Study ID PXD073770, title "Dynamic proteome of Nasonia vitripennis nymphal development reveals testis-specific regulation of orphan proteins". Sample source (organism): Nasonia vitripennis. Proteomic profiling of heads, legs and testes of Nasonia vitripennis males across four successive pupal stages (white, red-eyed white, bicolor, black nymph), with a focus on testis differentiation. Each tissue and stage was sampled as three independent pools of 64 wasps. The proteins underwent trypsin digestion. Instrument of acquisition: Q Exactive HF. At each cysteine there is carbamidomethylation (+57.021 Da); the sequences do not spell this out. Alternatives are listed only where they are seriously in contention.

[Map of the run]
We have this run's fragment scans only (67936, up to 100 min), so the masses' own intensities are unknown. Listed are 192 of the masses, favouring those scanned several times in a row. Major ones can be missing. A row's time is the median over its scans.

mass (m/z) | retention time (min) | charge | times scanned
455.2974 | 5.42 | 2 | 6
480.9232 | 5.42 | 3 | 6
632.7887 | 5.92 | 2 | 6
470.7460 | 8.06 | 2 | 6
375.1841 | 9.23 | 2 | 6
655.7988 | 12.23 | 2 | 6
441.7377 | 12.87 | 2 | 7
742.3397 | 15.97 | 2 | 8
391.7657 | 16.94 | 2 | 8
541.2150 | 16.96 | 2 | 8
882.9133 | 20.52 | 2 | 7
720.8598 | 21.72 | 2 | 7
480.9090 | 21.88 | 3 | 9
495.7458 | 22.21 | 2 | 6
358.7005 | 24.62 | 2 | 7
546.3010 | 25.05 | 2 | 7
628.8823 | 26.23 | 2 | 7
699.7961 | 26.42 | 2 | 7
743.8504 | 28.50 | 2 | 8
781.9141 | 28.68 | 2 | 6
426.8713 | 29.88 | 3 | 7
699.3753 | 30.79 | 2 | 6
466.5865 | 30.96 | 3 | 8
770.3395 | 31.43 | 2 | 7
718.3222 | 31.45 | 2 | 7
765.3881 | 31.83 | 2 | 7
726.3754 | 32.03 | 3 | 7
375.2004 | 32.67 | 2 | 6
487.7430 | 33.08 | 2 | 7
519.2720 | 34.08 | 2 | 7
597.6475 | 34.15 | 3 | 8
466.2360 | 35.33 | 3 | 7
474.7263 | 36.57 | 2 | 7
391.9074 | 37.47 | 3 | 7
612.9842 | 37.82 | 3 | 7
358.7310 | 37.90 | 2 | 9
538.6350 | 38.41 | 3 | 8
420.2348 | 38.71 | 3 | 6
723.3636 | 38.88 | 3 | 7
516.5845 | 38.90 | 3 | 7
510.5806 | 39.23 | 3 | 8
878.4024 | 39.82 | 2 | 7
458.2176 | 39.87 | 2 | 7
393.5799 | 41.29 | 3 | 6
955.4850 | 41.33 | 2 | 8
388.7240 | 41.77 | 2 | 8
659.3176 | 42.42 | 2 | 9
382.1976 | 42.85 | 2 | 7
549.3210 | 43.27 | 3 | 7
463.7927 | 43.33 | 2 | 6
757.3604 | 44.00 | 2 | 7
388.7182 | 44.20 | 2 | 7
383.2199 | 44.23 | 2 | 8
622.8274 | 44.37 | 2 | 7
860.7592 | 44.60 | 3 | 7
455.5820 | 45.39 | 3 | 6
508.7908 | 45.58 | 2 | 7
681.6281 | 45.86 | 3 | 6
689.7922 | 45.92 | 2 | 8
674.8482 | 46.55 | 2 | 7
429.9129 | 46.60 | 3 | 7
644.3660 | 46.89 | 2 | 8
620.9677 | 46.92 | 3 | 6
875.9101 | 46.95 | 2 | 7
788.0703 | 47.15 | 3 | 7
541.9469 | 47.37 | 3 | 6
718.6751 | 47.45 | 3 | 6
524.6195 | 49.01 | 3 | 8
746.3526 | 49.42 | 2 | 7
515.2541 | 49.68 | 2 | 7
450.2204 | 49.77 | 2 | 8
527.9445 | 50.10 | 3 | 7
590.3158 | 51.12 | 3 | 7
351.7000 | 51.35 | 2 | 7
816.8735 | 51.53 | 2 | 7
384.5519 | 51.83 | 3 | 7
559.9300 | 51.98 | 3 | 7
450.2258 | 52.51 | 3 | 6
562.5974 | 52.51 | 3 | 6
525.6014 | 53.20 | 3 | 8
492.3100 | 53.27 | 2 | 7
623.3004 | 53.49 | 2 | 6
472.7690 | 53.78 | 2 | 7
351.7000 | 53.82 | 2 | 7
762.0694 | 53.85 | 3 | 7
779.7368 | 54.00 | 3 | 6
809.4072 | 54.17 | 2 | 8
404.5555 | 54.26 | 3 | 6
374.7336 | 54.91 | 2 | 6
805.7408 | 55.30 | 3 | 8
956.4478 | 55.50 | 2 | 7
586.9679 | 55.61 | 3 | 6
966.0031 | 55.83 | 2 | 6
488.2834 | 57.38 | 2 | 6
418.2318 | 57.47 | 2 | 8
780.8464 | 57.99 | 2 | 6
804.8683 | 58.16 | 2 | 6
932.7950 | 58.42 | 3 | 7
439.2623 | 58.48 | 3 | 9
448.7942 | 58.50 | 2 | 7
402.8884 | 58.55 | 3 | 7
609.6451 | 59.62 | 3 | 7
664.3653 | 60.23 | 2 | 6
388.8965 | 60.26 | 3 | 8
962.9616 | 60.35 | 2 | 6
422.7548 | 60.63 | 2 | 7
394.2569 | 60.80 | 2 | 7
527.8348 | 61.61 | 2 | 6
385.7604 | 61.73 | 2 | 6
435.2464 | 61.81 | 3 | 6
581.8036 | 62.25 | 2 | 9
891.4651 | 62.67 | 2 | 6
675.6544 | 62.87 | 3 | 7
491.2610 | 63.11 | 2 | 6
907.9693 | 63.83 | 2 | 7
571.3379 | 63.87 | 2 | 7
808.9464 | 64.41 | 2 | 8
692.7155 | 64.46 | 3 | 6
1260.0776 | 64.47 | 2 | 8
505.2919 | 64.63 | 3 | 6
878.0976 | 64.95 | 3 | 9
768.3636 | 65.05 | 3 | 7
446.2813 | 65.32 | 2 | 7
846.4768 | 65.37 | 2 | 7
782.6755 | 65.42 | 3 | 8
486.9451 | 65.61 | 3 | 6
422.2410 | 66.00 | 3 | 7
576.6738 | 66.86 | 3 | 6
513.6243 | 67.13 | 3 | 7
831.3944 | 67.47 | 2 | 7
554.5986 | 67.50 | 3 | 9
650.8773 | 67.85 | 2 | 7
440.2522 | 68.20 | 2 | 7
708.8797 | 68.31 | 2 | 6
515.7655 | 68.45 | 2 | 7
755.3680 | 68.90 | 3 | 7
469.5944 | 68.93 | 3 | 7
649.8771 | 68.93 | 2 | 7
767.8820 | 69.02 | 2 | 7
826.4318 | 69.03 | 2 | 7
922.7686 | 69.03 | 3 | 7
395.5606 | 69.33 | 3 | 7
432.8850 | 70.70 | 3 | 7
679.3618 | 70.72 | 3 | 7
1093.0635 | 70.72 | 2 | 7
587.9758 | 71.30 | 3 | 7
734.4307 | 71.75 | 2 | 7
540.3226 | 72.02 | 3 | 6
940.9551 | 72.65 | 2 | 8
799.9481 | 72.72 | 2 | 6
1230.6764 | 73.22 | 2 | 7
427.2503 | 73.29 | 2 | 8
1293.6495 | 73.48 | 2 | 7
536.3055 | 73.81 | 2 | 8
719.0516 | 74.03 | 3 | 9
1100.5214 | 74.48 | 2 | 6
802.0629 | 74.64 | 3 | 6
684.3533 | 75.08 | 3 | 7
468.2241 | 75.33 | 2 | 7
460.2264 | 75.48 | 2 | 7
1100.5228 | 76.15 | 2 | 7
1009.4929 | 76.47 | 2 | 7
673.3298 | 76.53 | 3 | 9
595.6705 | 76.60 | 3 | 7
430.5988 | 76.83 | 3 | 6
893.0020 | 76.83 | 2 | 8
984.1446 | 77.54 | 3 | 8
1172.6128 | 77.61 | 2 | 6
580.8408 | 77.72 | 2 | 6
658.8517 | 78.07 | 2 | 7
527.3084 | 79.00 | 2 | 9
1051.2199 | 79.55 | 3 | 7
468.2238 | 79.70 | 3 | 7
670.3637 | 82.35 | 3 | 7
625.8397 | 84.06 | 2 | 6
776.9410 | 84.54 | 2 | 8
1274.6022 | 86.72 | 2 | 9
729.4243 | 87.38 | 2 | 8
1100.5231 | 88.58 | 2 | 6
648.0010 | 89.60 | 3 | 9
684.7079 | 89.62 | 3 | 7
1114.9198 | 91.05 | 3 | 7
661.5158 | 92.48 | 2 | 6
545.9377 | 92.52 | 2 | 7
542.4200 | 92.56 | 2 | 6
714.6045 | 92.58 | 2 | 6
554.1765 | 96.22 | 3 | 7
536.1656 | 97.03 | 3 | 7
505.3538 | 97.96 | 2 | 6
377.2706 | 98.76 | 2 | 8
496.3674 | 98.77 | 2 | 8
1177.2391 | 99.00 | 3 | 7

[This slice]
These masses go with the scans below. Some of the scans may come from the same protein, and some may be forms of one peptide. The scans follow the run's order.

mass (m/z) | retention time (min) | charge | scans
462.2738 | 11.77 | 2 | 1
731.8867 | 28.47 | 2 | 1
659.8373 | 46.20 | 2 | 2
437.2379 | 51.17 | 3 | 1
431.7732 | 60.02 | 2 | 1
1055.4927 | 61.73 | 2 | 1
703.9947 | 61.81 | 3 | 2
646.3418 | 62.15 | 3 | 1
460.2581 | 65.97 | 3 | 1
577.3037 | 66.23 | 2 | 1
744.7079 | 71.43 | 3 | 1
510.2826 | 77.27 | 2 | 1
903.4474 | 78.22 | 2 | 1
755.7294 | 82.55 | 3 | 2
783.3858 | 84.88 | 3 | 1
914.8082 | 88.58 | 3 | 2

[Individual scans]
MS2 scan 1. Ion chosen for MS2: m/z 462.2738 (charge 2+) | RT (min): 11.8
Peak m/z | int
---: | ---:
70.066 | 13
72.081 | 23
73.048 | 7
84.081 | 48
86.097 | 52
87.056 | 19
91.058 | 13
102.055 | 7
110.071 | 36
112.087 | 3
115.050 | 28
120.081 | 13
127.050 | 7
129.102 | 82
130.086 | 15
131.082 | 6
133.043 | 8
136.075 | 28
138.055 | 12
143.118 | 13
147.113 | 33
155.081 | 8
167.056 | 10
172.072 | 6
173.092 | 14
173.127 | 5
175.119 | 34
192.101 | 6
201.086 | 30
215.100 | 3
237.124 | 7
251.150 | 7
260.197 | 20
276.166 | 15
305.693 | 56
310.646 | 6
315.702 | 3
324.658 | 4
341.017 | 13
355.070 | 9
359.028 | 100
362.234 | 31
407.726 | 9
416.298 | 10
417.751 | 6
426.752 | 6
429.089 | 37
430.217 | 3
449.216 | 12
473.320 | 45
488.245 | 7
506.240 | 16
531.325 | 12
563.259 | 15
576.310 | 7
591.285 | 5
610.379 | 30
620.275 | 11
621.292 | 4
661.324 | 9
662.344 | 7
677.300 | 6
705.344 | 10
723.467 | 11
Best match: AEIHGLKR
How sure: 0.99
Protein: Fatty acid desaturase domain-containing protein (A0A7M7HAK1)
Peak assignments: 84.08 -> imm. K-NH3, 86.10 -> imm. L/I, 102.06 -> imm. E, 110.07 -> imm. H, 112.09 -> imm. R-NH3, 173.09 -> a2+, 175.12 -> y1+, 201.09 -> b2+, 305.69 -> y5++, 362.23 -> y6++, 416.30 -> y3+, 417.75 -> y7-H2O++, 426.75 -> y7++, 473.32 -> y4+, 610.38 -> y5+, 723.47 -> y6+

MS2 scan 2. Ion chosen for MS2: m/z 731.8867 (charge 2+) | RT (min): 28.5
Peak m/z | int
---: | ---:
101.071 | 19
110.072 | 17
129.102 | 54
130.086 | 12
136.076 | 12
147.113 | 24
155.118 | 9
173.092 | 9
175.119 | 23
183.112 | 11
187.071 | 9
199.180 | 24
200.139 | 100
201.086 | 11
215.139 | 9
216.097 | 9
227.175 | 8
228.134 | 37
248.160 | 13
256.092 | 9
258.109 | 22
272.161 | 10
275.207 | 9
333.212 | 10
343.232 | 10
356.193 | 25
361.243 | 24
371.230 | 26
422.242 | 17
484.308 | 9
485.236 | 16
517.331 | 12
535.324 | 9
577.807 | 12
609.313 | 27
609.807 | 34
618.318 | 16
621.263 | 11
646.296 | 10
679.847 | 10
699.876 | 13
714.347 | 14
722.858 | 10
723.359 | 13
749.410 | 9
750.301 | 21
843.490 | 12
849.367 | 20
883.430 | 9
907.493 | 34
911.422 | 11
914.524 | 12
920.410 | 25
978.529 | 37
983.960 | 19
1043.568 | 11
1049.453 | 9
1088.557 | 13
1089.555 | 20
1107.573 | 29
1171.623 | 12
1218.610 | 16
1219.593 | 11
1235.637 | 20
Best match: NIQEAGTDVIM[Oxidation]KK
How sure: 0.90
Protein: m7GpppX diphosphatase (100121865, A0A7M7GFC5)
Peak assignments: 101.07 -> imm. Q, 129.10 -> y1-H2O+, 130.09 -> y1-NH3+, 147.11 -> y1+, 173.09 -> EA-CO internal, 200.14 -> a2+, 201.09 -> EA internal, 228.13 -> b2+, 258.11 -> QE internal, 275.21 -> y2+, 356.19 -> b3+, 422.24 -> y3+, 485.24 -> b4+, 535.32 -> y4+, 609.31 -> y11-H2O++, 609.81 -> y11-NH3++, 618.32 -> y11++, 714.35 -> b7+, 723.36 -> p-NH3++, 843.49 -> y8-CH4SO+, 907.49 -> y8+, 911.42 -> b9-NH3+, 914.52 -> y9-CH4SO+, 978.53 -> y9+, 1043.57 -> y10-CH4SO+, 1089.56 -> y10-H2O+, 1107.57 -> y10+, 1171.62 -> y11-CH4SO+, 1218.61 -> y11-NH3+, 1235.64 -> y11+

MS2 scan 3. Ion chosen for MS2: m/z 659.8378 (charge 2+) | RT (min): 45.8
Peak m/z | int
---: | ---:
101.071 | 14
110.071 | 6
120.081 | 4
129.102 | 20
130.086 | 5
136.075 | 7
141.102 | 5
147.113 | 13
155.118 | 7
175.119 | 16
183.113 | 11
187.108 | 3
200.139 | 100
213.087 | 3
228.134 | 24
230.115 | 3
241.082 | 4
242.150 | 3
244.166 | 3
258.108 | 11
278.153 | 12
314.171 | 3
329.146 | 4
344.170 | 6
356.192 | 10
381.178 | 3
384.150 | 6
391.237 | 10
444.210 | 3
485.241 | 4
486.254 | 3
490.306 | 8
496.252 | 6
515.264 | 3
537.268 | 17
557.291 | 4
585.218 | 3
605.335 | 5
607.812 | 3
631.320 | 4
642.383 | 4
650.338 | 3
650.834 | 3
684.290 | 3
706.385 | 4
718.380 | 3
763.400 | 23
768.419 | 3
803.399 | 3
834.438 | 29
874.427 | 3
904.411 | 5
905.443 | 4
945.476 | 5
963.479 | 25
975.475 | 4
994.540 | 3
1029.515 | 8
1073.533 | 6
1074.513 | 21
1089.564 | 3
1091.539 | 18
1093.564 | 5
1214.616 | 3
Against scan 2, the neutral mass is about 144.10 Da lighter. Shared peaks include scan 2's b2+, b3+, b4+ and y1+. Shifted by that mass: scan 2's y3+ to 278.15 (y2+ here), y4+ to 391.24 (y3+ here), y8+ to 763.40 (y7+ here), y9+ to 834.44 (y8+ here), y10+ to 963.48 (y9+ here).
Best match: NIQEAGTDVIMK
How sure: 0.99
Protein: m7GpppX diphosphatase (100121865, A0A7M7GFC5)
Peak assignments: 101.07 -> imm. Q, 129.10 -> y1-H2O+, 130.09 -> y1-NH3+, 147.11 -> y1+, 200.14 -> a2+, 228.13 -> b2+, 230.12 -> AGT internal, 242.15 -> IQ internal, 258.11 -> QE internal, 278.15 -> y2+, 329.15 -> QEA internal, 356.19 -> b3+, 391.24 -> y3+, 485.24 -> b4+, 490.31 -> y4+, 537.27 -> y10-H2O++, 605.34 -> y5+, 650.83 -> p-H2O++, 706.39 -> y6+, 763.40 -> y7+, 834.44 -> y8+, 945.48 -> y9-H2O+, 963.48 -> y9+, 1073.53 -> y10-H2O+, 1074.51 -> y10-NH3+, 1091.54 -> y10+

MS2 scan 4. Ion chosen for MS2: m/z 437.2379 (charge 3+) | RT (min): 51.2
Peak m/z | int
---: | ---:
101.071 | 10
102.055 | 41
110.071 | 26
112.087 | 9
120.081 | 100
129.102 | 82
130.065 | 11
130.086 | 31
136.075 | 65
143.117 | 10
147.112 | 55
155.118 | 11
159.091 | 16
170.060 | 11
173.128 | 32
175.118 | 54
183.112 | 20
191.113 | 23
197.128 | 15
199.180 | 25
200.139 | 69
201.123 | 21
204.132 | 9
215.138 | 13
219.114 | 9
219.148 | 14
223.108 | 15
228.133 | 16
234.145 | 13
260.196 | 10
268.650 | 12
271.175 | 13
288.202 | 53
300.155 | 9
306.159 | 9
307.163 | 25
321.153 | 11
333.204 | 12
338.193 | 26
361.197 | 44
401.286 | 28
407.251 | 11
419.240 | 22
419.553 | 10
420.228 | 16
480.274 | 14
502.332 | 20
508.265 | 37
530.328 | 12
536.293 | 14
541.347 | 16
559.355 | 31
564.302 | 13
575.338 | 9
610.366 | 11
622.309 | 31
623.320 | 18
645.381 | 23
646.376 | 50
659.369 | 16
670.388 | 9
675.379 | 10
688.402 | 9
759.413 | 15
Best match: RGFFNEGTIIR
How sure: 0.99
Protein: m7GpppX diphosphatase (100121865, A0A7M7GFC5)
Peak assignments: 102.06 -> imm. E, 112.09 -> imm. R-NH3, 120.08 -> imm. F, 175.12 -> y1+, 271.18 -> y2-NH3+, 288.20 -> y2+, 333.20 -> a3+, 361.20 -> b3+, 401.29 -> y3+, 480.27 -> a4+, 502.33 -> y4+, 508.27 -> b4+, 541.35 -> y5-H2O+, 559.36 -> y5+, 622.31 -> b5+, 670.39 -> y6-H2O+, 688.40 -> y6+

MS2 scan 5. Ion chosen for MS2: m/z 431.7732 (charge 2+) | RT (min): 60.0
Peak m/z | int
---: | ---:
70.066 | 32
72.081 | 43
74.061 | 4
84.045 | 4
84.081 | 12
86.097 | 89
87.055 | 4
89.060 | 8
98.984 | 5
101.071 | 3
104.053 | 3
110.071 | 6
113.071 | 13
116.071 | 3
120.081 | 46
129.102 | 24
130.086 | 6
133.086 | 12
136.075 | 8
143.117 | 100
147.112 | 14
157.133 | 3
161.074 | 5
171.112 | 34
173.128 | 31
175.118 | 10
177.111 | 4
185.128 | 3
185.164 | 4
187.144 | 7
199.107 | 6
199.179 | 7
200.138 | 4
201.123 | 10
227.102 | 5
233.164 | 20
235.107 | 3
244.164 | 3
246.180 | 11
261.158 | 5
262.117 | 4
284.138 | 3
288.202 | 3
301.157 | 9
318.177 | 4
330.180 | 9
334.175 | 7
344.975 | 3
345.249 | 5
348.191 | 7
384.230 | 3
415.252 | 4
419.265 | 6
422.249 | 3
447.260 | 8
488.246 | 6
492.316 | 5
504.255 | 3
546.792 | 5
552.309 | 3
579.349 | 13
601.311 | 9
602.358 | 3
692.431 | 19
Best match: AVLSFVVK
How sure: 0.99
Protein: m7GpppX diphosphatase (100121865, A0A7M7GFC5)
Peak assignments: 72.08 -> imm. V, 84.08 -> imm. K-NH3, 86.10 -> imm. L/I, 120.08 -> imm. F, 129.10 -> y1-H2O+, 130.09 -> y1-NH3+, 143.12 -> a2+, 147.11 -> y1+, 171.11 -> b2+, 173.13 -> LS-CO internal, 201.12 -> LS internal, 235.11 -> SF internal, 246.18 -> y2+, 330.18 -> LSF-H2O internal, 334.18 -> SFV internal, 345.25 -> y3+, 348.19 -> LSF internal, 447.26 -> VLSF internal, 492.32 -> y4+, 579.35 -> y5+, 692.43 -> y6+

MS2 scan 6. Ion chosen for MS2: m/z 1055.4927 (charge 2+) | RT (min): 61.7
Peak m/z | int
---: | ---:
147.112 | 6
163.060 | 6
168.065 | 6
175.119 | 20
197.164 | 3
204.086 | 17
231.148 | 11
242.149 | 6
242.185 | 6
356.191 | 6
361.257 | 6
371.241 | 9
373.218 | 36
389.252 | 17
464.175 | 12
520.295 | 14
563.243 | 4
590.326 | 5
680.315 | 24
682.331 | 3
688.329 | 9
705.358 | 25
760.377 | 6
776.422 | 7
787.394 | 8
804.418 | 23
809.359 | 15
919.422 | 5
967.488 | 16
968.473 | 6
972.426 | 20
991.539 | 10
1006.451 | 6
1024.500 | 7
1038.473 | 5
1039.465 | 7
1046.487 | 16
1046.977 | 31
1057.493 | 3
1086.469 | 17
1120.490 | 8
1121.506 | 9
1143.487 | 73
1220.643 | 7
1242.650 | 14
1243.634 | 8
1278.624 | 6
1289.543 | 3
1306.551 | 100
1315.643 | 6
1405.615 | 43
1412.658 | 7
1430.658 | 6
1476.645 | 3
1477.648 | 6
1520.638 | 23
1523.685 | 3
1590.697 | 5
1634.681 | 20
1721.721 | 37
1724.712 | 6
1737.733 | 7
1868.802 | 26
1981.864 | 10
Best match: KLFSNDVYGNYECFPTR
How sure: 0.99
Protein: m7GpppX diphosphatase (100121865, A0A7M7GFC5)
Peak assignments: 175.12 -> y1+, 242.19 -> b2+, 356.19 -> y3-NH3+, 361.26 -> a3+, 371.24 -> b3-H2O+, 373.22 -> y3+, 389.25 -> b3+, 464.18 -> FSND internal, 520.30 -> y4+, 563.24 -> y9-H2O++, 590.33 -> b5+, 680.32 -> y5+, 688.33 -> b6-NH3+, 705.36 -> b6+, 787.39 -> b7-NH3+, 804.42 -> b7+, 809.36 -> y6+, 967.49 -> b8+, 972.43 -> y7+, 1024.50 -> b9+, 1046.49 -> p-H2O++, 1046.98 -> p-NH3++, 1086.47 -> y8+, 1121.51 -> b10-NH3+, 1143.49 -> y9+, 1289.54 -> y10-NH3+, 1306.55 -> y10+, 1405.62 -> y11+, 1412.66 -> b12-H2O+, 1430.66 -> b12+, 1520.64 -> y12+, 1590.70 -> b13+, 1634.68 -> y13+, 1721.72 -> y14+, 1737.73 -> b14+, 1868.80 -> y15+, 1981.86 -> y16+

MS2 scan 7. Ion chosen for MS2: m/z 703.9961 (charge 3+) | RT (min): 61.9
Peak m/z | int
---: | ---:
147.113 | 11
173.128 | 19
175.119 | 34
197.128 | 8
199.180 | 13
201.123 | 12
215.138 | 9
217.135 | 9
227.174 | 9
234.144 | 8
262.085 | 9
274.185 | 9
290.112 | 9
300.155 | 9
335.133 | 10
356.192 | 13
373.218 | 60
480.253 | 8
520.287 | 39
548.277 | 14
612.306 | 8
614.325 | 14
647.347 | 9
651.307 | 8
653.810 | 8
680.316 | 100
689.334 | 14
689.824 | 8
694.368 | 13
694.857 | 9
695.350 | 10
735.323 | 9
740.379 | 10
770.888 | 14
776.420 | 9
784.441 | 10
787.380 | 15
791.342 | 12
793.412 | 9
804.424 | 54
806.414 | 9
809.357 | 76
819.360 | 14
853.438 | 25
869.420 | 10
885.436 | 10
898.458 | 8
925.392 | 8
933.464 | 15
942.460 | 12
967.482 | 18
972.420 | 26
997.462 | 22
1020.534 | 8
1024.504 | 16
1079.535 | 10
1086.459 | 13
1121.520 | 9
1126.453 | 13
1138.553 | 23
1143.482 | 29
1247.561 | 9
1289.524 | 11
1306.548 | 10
Same neutral mass as scan 6, in a different charge state and at about the same time. Shared peaks include scan 6's y3+, y4+, y5+, y6+, y7+, y8+, y9+ and y10+.
Best match: KLFSNDVYGNYECFPTR
How sure: 0.99
Protein: m7GpppX diphosphatase (100121865, A0A7M7GFC5)
Peak assignments: 175.12 -> y1+, 335.13 -> YGN internal, 356.19 -> y3-NH3+, 373.22 -> y3+, 520.29 -> y4+, 651.31 -> b11++, 680.32 -> y5+, 791.34 -> y6-H2O+, 804.42 -> b7+, 809.36 -> y6+, 967.48 -> b8+, 972.42 -> y7+, 1024.50 -> b9+, 1086.46 -> y8+, 1121.52 -> b10-NH3+, 1126.45 -> y9-NH3+, 1138.55 -> b10+, 1143.48 -> y9+, 1289.52 -> y10-NH3+, 1306.55 -> y10+

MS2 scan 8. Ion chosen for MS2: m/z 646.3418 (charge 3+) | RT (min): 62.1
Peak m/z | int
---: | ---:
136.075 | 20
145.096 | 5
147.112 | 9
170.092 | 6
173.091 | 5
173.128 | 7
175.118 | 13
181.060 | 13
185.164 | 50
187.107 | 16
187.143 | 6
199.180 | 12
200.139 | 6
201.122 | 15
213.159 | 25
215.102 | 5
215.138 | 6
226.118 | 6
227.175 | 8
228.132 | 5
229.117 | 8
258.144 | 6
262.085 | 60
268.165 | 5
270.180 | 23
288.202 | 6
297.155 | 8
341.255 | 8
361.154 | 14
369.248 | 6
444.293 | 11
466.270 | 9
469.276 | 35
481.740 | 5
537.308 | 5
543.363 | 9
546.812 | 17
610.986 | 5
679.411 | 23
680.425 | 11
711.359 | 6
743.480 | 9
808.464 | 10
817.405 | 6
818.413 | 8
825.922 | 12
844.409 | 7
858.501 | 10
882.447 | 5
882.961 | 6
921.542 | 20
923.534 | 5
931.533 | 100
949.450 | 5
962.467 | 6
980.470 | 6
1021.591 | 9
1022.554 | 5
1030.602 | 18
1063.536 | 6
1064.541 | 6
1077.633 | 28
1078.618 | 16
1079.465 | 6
Best match: KELYIVNETYEIYEK as its M+3 isotope
How sure: 0.15
Close rivals: TASFVARNGPEFESRIR (confidence 0.10)
Another sequence also explains some of the peaks.
Protein: m7GpppX diphosphatase (100121865, A0A7M7GFC5), if the peptide is right
Peak assignments (top candidate): 136.08 -> imm. Y, 147.11 -> y1+, 258.14 -> b2+, 844.41 -> y6+

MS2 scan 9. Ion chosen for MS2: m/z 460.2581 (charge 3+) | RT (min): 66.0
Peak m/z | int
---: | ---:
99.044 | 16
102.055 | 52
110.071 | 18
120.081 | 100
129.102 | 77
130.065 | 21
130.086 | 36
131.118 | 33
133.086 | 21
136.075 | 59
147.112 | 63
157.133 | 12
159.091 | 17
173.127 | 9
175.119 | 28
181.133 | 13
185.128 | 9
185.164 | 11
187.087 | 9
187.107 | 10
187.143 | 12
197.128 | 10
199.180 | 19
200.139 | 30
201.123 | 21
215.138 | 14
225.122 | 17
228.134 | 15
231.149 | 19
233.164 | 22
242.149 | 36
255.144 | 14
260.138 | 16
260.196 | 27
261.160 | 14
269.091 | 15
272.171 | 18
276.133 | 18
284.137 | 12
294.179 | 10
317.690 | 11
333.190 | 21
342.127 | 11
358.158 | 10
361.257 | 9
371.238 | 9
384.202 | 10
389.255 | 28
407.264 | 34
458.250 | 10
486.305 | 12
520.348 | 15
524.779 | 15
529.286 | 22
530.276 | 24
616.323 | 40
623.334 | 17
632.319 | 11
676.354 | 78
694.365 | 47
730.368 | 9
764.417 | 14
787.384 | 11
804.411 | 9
Best match: KIFPEDEIFLK
How sure: 0.99
Protein: m7GpppX diphosphatase (100121865, A0A7M7GFC5)
Peak assignments: 102.06 -> imm. E, 120.08 -> imm. F, 129.10 -> y1-H2O+, 130.09 -> y1-NH3+, 147.11 -> y1+, 260.20 -> y2+, 342.13 -> PED internal, 358.16 -> DEI internal, 361.26 -> a3+, 389.26 -> b3+, 407.26 -> y3+, 486.31 -> b4+, 520.35 -> y4+, 730.37 -> b6+, 764.42 -> y6+
Further peaks fit a co-eluting peptide: LQFAWPR, 2+, precursor 459.25. Ions: 175.12 -> y1+, 242.15 -> b2+, 272.17 -> y2+, 458.25 -> y3+, 529.29 -> y4+, 676.35 -> y5+, 804.41 -> y6+

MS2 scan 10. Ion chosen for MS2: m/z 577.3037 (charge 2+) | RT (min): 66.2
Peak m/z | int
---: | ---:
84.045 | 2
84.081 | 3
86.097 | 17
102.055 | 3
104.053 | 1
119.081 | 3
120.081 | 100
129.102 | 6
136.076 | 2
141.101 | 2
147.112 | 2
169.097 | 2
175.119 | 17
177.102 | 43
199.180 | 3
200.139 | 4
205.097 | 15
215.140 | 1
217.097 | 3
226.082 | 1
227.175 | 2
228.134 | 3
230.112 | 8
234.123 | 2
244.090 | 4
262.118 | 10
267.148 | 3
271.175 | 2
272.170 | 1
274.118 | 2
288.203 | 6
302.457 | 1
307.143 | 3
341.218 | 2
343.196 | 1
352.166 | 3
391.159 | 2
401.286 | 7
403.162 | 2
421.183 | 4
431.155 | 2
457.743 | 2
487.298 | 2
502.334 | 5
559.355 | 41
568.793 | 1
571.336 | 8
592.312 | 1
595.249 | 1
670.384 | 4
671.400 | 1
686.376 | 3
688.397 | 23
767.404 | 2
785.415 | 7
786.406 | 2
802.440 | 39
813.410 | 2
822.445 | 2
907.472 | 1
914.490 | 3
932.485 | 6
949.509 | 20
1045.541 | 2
Relative to scan 4, the neutral mass is about 156.10 Da lighter. Shared peaks include that scan's y1+, y2+, y3+, y4+, y5+ and y6+. Moved by the same mass: that scan's b3+ to 205.10 (b2+ here), b4+ to 352.17 (b3+ here).
Best match: GFFNEGTIIR
How sure: 0.99
Protein: m7GpppX diphosphatase (100121865, A0A7M7GFC5)
Peak assignments: 84.05 -> imm. E-H2O, 86.10 -> imm. L/I, 102.06 -> imm. E, 120.08 -> imm. F, 175.12 -> y1+, 177.10 -> a2+, 199.18 -> II-CO internal, 205.10 -> b2+, 215.14 -> TI internal, 226.08 -> NE-H2O internal, 227.18 -> II internal, 234.12 -> FN-CO internal, 244.09 -> NE internal, 262.12 -> FN internal, 271.18 -> y2-NH3+, 288.20 -> y2+, 352.17 -> b3+, 391.16 -> FNE internal, 401.29 -> y3+, 502.33 -> y4+, 559.36 -> y5+, 568.79 -> p-NH3++, 595.25 -> b5+, 670.38 -> y6-H2O+, 688.40 -> y6+, 785.42 -> y7-NH3+, 802.44 -> y7+, 932.49 -> y8-NH3+, 949.51 -> y8+

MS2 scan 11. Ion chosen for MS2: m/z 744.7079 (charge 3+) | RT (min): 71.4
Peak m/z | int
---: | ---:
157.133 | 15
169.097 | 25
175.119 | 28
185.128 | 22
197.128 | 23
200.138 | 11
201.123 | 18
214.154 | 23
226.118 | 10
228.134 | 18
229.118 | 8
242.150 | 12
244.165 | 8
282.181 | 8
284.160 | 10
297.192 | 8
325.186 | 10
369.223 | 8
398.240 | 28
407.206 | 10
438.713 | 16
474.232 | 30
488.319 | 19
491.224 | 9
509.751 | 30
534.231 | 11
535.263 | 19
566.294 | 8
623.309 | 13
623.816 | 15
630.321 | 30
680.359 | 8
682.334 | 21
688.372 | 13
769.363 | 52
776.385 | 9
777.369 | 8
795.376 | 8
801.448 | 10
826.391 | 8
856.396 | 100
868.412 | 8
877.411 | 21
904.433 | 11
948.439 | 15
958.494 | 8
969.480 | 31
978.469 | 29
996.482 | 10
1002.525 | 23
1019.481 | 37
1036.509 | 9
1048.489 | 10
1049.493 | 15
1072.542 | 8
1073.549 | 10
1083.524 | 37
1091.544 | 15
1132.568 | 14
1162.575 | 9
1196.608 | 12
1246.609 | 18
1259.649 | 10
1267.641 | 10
Best match: QLEASVHEAALNLSSFQMTR
How sure: 0.99
Protein: m7GpppX diphosphatase (100121865, A0A7M7GFC5)
Peak assignments: 157.13 -> AL-CO internal, 175.12 -> y1+, 185.13 -> AL internal, 200.14 -> LN-CO internal, 201.12 -> LS internal, 214.15 -> a2+, 228.13 -> LN internal, 242.15 -> b2+, 407.21 -> y3+, 438.71 -> b8-H2O++, 474.23 -> b9-H2O++, 509.75 -> b10-H2O++, 535.26 -> y4+, 566.29 -> b11-H2O++, 623.31 -> b12-H2O++, 623.82 -> b12-H2O++ isotope, 682.33 -> y5+, 769.36 -> y6+, 856.40 -> y7+, 877.41 -> b8-NH3+, 948.44 -> b9-NH3+, 969.48 -> y8+, 1019.48 -> b10-NH3+, 1036.51 -> b10+, 1083.52 -> y9+, 1132.57 -> b11-NH3+, 1196.61 -> y10+, 1246.61 -> b12-NH3+, 1267.64 -> y11+

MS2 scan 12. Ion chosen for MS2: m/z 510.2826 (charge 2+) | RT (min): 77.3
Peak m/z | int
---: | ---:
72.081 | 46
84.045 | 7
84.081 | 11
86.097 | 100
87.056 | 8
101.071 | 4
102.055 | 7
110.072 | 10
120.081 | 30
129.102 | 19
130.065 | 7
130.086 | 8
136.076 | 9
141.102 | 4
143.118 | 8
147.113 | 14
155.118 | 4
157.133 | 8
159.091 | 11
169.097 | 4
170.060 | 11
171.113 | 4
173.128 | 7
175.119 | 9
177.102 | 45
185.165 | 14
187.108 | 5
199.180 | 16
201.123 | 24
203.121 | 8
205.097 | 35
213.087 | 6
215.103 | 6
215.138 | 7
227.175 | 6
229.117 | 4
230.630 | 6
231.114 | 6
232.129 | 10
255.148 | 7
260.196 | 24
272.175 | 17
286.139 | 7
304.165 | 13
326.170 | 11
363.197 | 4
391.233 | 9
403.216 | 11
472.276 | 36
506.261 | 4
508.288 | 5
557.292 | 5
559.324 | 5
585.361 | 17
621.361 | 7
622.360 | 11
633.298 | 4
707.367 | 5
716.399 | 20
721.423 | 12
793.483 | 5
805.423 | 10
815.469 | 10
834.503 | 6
Best match: GFVMLPDLK
How sure: 0.99
Protein: m7GpppX diphosphatase (100121865, A0A7M7GFC5)
Peak assignments: 72.08 -> imm. V, 84.08 -> imm. K-NH3, 86.10 -> imm. L/I, 120.08 -> imm. F, 129.10 -> y1-H2O+, 130.09 -> y1-NH3+, 147.11 -> y1+, 177.10 -> a2+, 201.12 -> DL-CO internal, 203.12 -> VM-CO internal, 205.10 -> b2+, 213.09 -> PD internal, 229.12 -> DL internal, 231.11 -> VM internal, 260.20 -> y2+, 304.17 -> b3+, 326.17 -> LPD internal, 472.28 -> y4+, 585.36 -> y5+, 716.40 -> y6+, 815.47 -> y7+

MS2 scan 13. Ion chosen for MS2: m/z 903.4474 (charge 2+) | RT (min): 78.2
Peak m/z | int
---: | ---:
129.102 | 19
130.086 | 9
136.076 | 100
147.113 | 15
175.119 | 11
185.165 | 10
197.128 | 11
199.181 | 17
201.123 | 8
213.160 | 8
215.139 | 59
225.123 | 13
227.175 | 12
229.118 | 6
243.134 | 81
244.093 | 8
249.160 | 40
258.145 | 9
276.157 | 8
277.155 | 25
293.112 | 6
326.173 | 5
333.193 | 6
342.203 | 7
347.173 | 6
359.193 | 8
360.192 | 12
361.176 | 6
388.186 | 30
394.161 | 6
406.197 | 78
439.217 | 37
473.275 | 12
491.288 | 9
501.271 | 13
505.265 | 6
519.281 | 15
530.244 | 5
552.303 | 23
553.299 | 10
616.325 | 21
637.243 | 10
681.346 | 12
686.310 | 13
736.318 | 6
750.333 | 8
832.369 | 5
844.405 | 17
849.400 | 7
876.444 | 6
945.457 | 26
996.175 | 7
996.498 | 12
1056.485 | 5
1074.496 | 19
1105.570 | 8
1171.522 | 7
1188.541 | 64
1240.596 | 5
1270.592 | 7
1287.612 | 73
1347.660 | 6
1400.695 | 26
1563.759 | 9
Best match: ELYIVNETYEIYEK
How sure: 0.99
Protein: m7GpppX diphosphatase (100121865, A0A7M7GFC5)
Peak assignments: 129.10 -> y1-H2O+, 130.09 -> y1-NH3+, 136.08 -> imm. Y, 147.11 -> y1+, 185.17 -> IV-CO internal, 213.16 -> IV internal, 215.14 -> a2+, 225.12 -> b2-H2O+, 243.13 -> b2+, 244.09 -> NE internal, 249.16 -> LY-CO internal, 258.15 -> y2-H2O+, 276.16 -> y2+, 277.16 -> LY internal, 293.11 -> YE internal, 388.19 -> b3-H2O+, 394.16 -> ETY internal, 406.20 -> b3+, 439.22 -> y3+, 491.29 -> a4+, 501.27 -> b4-H2O+, 519.28 -> b4+, 552.30 -> y4+, 681.35 -> y5+, 844.41 -> y6+, 945.46 -> y7+, 1056.49 -> y8-H2O+, 1074.50 -> y8+, 1171.52 -> y9-NH3+, 1188.54 -> y9+, 1270.59 -> y10-NH3+, 1287.61 -> y10+, 1400.70 -> y11+, 1563.76 -> y12+

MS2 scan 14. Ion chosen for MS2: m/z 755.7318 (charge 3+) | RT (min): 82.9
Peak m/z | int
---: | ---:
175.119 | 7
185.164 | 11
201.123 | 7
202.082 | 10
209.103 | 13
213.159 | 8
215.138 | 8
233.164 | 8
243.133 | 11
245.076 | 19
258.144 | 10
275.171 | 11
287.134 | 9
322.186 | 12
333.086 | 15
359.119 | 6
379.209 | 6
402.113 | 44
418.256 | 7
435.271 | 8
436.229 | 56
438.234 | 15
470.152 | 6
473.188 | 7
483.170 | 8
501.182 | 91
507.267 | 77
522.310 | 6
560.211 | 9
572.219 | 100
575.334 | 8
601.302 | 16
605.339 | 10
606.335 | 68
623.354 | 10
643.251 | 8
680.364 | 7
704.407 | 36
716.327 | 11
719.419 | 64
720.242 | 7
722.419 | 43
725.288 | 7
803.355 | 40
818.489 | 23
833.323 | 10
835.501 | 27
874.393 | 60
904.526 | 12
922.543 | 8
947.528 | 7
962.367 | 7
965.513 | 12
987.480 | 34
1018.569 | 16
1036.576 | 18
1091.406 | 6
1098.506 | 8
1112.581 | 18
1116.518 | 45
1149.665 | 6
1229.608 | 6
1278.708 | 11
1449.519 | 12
Best match: AHLLSTVISNIEIASDYYQK
How sure: 0.99
Protein: m7GpppX diphosphatase (100121865, A0A7M7GFC5)
Peak assignments: 209.10 -> b2+, 258.14 -> y2-NH3+, 275.17 -> y2+, 322.19 -> b3+, 418.26 -> b8++, 435.27 -> b4+, 438.23 -> y3+, 522.31 -> b5+, 575.33 -> b11++, 601.30 -> y4+, 605.34 -> b6-H2O+, 623.35 -> b6+, 704.41 -> b7-H2O+, 716.33 -> y5+, 722.42 -> b7+, 803.36 -> y6+, 835.50 -> b8+, 874.39 -> y7+, 904.53 -> b9-H2O+, 922.54 -> b9+, 987.48 -> y8+, 1018.57 -> b10-H2O+, 1036.58 -> b10+, 1098.51 -> y9-H2O+, 1116.52 -> y9+, 1149.67 -> b11+, 1229.61 -> y10+, 1278.71 -> b12+
Further peaks fit a co-eluting peptide: DGCLNCIEENDEVLVAGFGR, 3+, precursor 756.34. Ions: 175.12 -> y1+, 333.09 -> b3+, 379.21 -> y3+, 436.23 -> y4+, 507.27 -> y5+, 560.21 -> b5+, 606.34 -> y6+, 719.42 -> y7+, 720.24 -> b6+, 818.49 -> y8+, 833.32 -> b7+, 947.53 -> y9+, 962.37 -> b8+, 1091.41 -> b9+, 1449.52 -> b12+

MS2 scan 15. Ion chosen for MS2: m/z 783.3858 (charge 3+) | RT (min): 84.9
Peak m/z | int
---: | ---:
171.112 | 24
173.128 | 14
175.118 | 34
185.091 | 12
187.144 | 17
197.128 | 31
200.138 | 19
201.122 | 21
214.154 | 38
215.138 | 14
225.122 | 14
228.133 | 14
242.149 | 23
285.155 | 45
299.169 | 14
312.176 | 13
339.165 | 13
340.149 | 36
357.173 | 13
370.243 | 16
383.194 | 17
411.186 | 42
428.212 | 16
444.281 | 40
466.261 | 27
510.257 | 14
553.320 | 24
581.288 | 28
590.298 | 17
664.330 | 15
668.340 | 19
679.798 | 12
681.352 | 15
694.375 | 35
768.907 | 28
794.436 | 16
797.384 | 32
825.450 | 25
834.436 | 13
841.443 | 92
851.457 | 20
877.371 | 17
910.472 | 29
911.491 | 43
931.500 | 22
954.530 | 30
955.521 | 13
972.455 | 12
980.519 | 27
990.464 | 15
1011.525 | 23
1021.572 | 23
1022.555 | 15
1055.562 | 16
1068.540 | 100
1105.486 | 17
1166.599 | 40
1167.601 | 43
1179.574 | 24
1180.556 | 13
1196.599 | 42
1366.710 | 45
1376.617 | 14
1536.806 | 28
Best match: ASEFGHFTIDSTTIFIDTFAK
How sure: 0.90
Protein: Fatty acid desaturase domain-containing protein (A0A7M7HAK1)
Peak assignments: 200.14 -> y2-H2O+, 201.12 -> y2-NH3+, 225.12 -> y4-NH3++, 466.26 -> y4+, 581.29 -> y5+, 694.38 -> y6+, 841.44 -> y7+, 851.46 -> y15-H2O++, 877.37 -> b8+, 954.53 -> y8+, 972.46 -> b9-H2O+, 990.46 -> b9+, 1055.56 -> y9+, 1105.49 -> b10+, 1376.62 -> b13-H2O+
Further peaks fit a co-eluting peptide: QLDAVTAIGLGLQGTLEDQLHR, 3+, precursor 783.42. Ions: 175.12 -> y1+, 242.15 -> b2+, 312.18 -> y2+, 357.17 -> b3+, 428.21 -> b4+, 553.32 -> y4+, 668.34 -> y5+, 797.38 -> y6+, 910.47 -> y7+, 1068.54 -> y9+, 1196.60 -> y10+, 1536.81 -> y14+

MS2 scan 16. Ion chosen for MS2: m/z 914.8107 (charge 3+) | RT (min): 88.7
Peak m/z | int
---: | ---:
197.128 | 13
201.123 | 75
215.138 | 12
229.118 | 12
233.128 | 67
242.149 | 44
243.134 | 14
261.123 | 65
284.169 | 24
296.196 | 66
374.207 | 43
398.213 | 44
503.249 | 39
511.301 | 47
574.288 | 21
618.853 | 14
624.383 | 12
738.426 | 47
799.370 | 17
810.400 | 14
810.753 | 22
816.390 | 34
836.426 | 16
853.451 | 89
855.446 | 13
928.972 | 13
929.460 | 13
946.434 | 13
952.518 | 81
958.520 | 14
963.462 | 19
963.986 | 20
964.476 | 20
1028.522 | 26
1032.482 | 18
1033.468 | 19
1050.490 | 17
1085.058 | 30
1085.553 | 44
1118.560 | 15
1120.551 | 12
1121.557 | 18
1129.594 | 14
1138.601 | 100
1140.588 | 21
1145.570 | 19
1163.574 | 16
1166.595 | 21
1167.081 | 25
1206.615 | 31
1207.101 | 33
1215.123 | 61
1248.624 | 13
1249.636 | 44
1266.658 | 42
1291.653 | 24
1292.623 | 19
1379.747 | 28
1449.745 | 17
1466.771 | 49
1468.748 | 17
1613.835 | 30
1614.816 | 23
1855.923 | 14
Best match: VTLPYLEANQFSLQWVDNILNHK
How sure: 0.99
Protein: m7GpppX diphosphatase (100121865, A0A7M7GFC5)
Peak assignments: 197.13 -> TL-H2O internal, 201.12 -> b2+, 215.14 -> TL internal, 233.13 -> PY-CO internal, 242.15 -> LQ internal, 243.13 -> LE internal, 261.12 -> PY internal, 284.17 -> y2+, 296.20 -> b3-H2O+, 374.21 -> LPY internal, 398.21 -> y3+, 503.25 -> PYLE internal, 511.30 -> y4+, 574.29 -> PYLEA internal, 624.38 -> y5+, 738.43 -> y6+, 836.43 -> y7-NH3+, 853.45 -> y7+, 952.52 -> y8+, 963.99 -> y16++, 1028.52 -> y17++, 1085.06 -> y18++, 1085.55 -> y18++ isotope, 1121.56 -> y9-NH3+, 1129.59 -> b10+, 1138.60 -> y9+, 1166.60 -> y19++, 1206.62 -> y20-NH3++, 1215.12 -> y20++, 1248.62 -> y10-H2O+, 1249.64 -> y10-NH3+, 1266.66 -> y10+, 1379.75 -> y11+, 1449.75 -> y12-NH3+, 1466.77 -> y12+, 1613.84 -> y13+, 1855.92 -> y15+

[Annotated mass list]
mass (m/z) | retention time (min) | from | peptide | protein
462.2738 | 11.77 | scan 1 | AEIHGLKR | Fatty acid desaturase domain-containing protein (A0A7M7HAK1)
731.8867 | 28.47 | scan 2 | NIQEAGTDVIM[Oxidation]KK | m7GpppX diphosphatase (A0A7M7GFC5)
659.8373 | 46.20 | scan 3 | NIQEAGTDVIMK | m7GpppX diphosphatase (A0A7M7GFC5)
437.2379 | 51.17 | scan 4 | RGFFNEGTIIR | m7GpppX diphosphatase (A0A7M7GFC5)
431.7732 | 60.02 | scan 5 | AVLSFVVK | m7GpppX diphosphatase (A0A7M7GFC5)
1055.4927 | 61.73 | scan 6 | KLFSNDVYGNYECFPTR | m7GpppX diphosphatase (A0A7M7GFC5)
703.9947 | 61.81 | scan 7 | KLFSNDVYGNYECFPTR | m7GpppX diphosphatase (A0A7M7GFC5)
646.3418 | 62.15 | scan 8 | KELYIVNETYEIYEK as its M+3 isotope (only a guess) | m7GpppX diphosphatase (A0A7M7GFC5), if the peptide is right
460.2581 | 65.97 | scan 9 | KIFPEDEIFLK | m7GpppX diphosphatase (A0A7M7GFC5)
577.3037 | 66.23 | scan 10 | GFFNEGTIIR | m7GpppX diphosphatase (A0A7M7GFC5)
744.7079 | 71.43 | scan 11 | QLEASVHEAALNLSSFQMTR | m7GpppX diphosphatase (A0A7M7GFC5)
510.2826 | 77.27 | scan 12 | GFVMLPDLK | m7GpppX diphosphatase (A0A7M7GFC5)
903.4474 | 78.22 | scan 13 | ELYIVNETYEIYEK | m7GpppX diphosphatase (A0A7M7GFC5)
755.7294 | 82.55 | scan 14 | AHLLSTVISNIEIASDYYQK | m7GpppX diphosphatase (A0A7M7GFC5)
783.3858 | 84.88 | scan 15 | ASEFGHFTIDSTTIFIDTFAK | Fatty acid desaturase domain-containing protein (A0A7M7HAK1)
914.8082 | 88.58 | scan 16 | VTLPYLEANQFSLQWVDNILNHK | m7GpppX diphosphatase (A0A7M7GFC5)

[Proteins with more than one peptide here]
- Scans 1 and 15: 2 peptides of Fatty acid desaturase domain-containing protein (A0A7M7HAK1). These scans cover residues 41-48 and 332-352 of its 392 residues.
- Scans 2, 3, 4, 5, 6, 7, 9, 10, 11, 12, 13, 14 and 16: 12 peptides of m7GpppX diphosphatase (100121865, A0A7M7GFC5). These scans cover residues 36-55, 86-124, 149-185, 201-209, 243-255 and 295-322 of its 346 residues. Scan 8 may belong here too.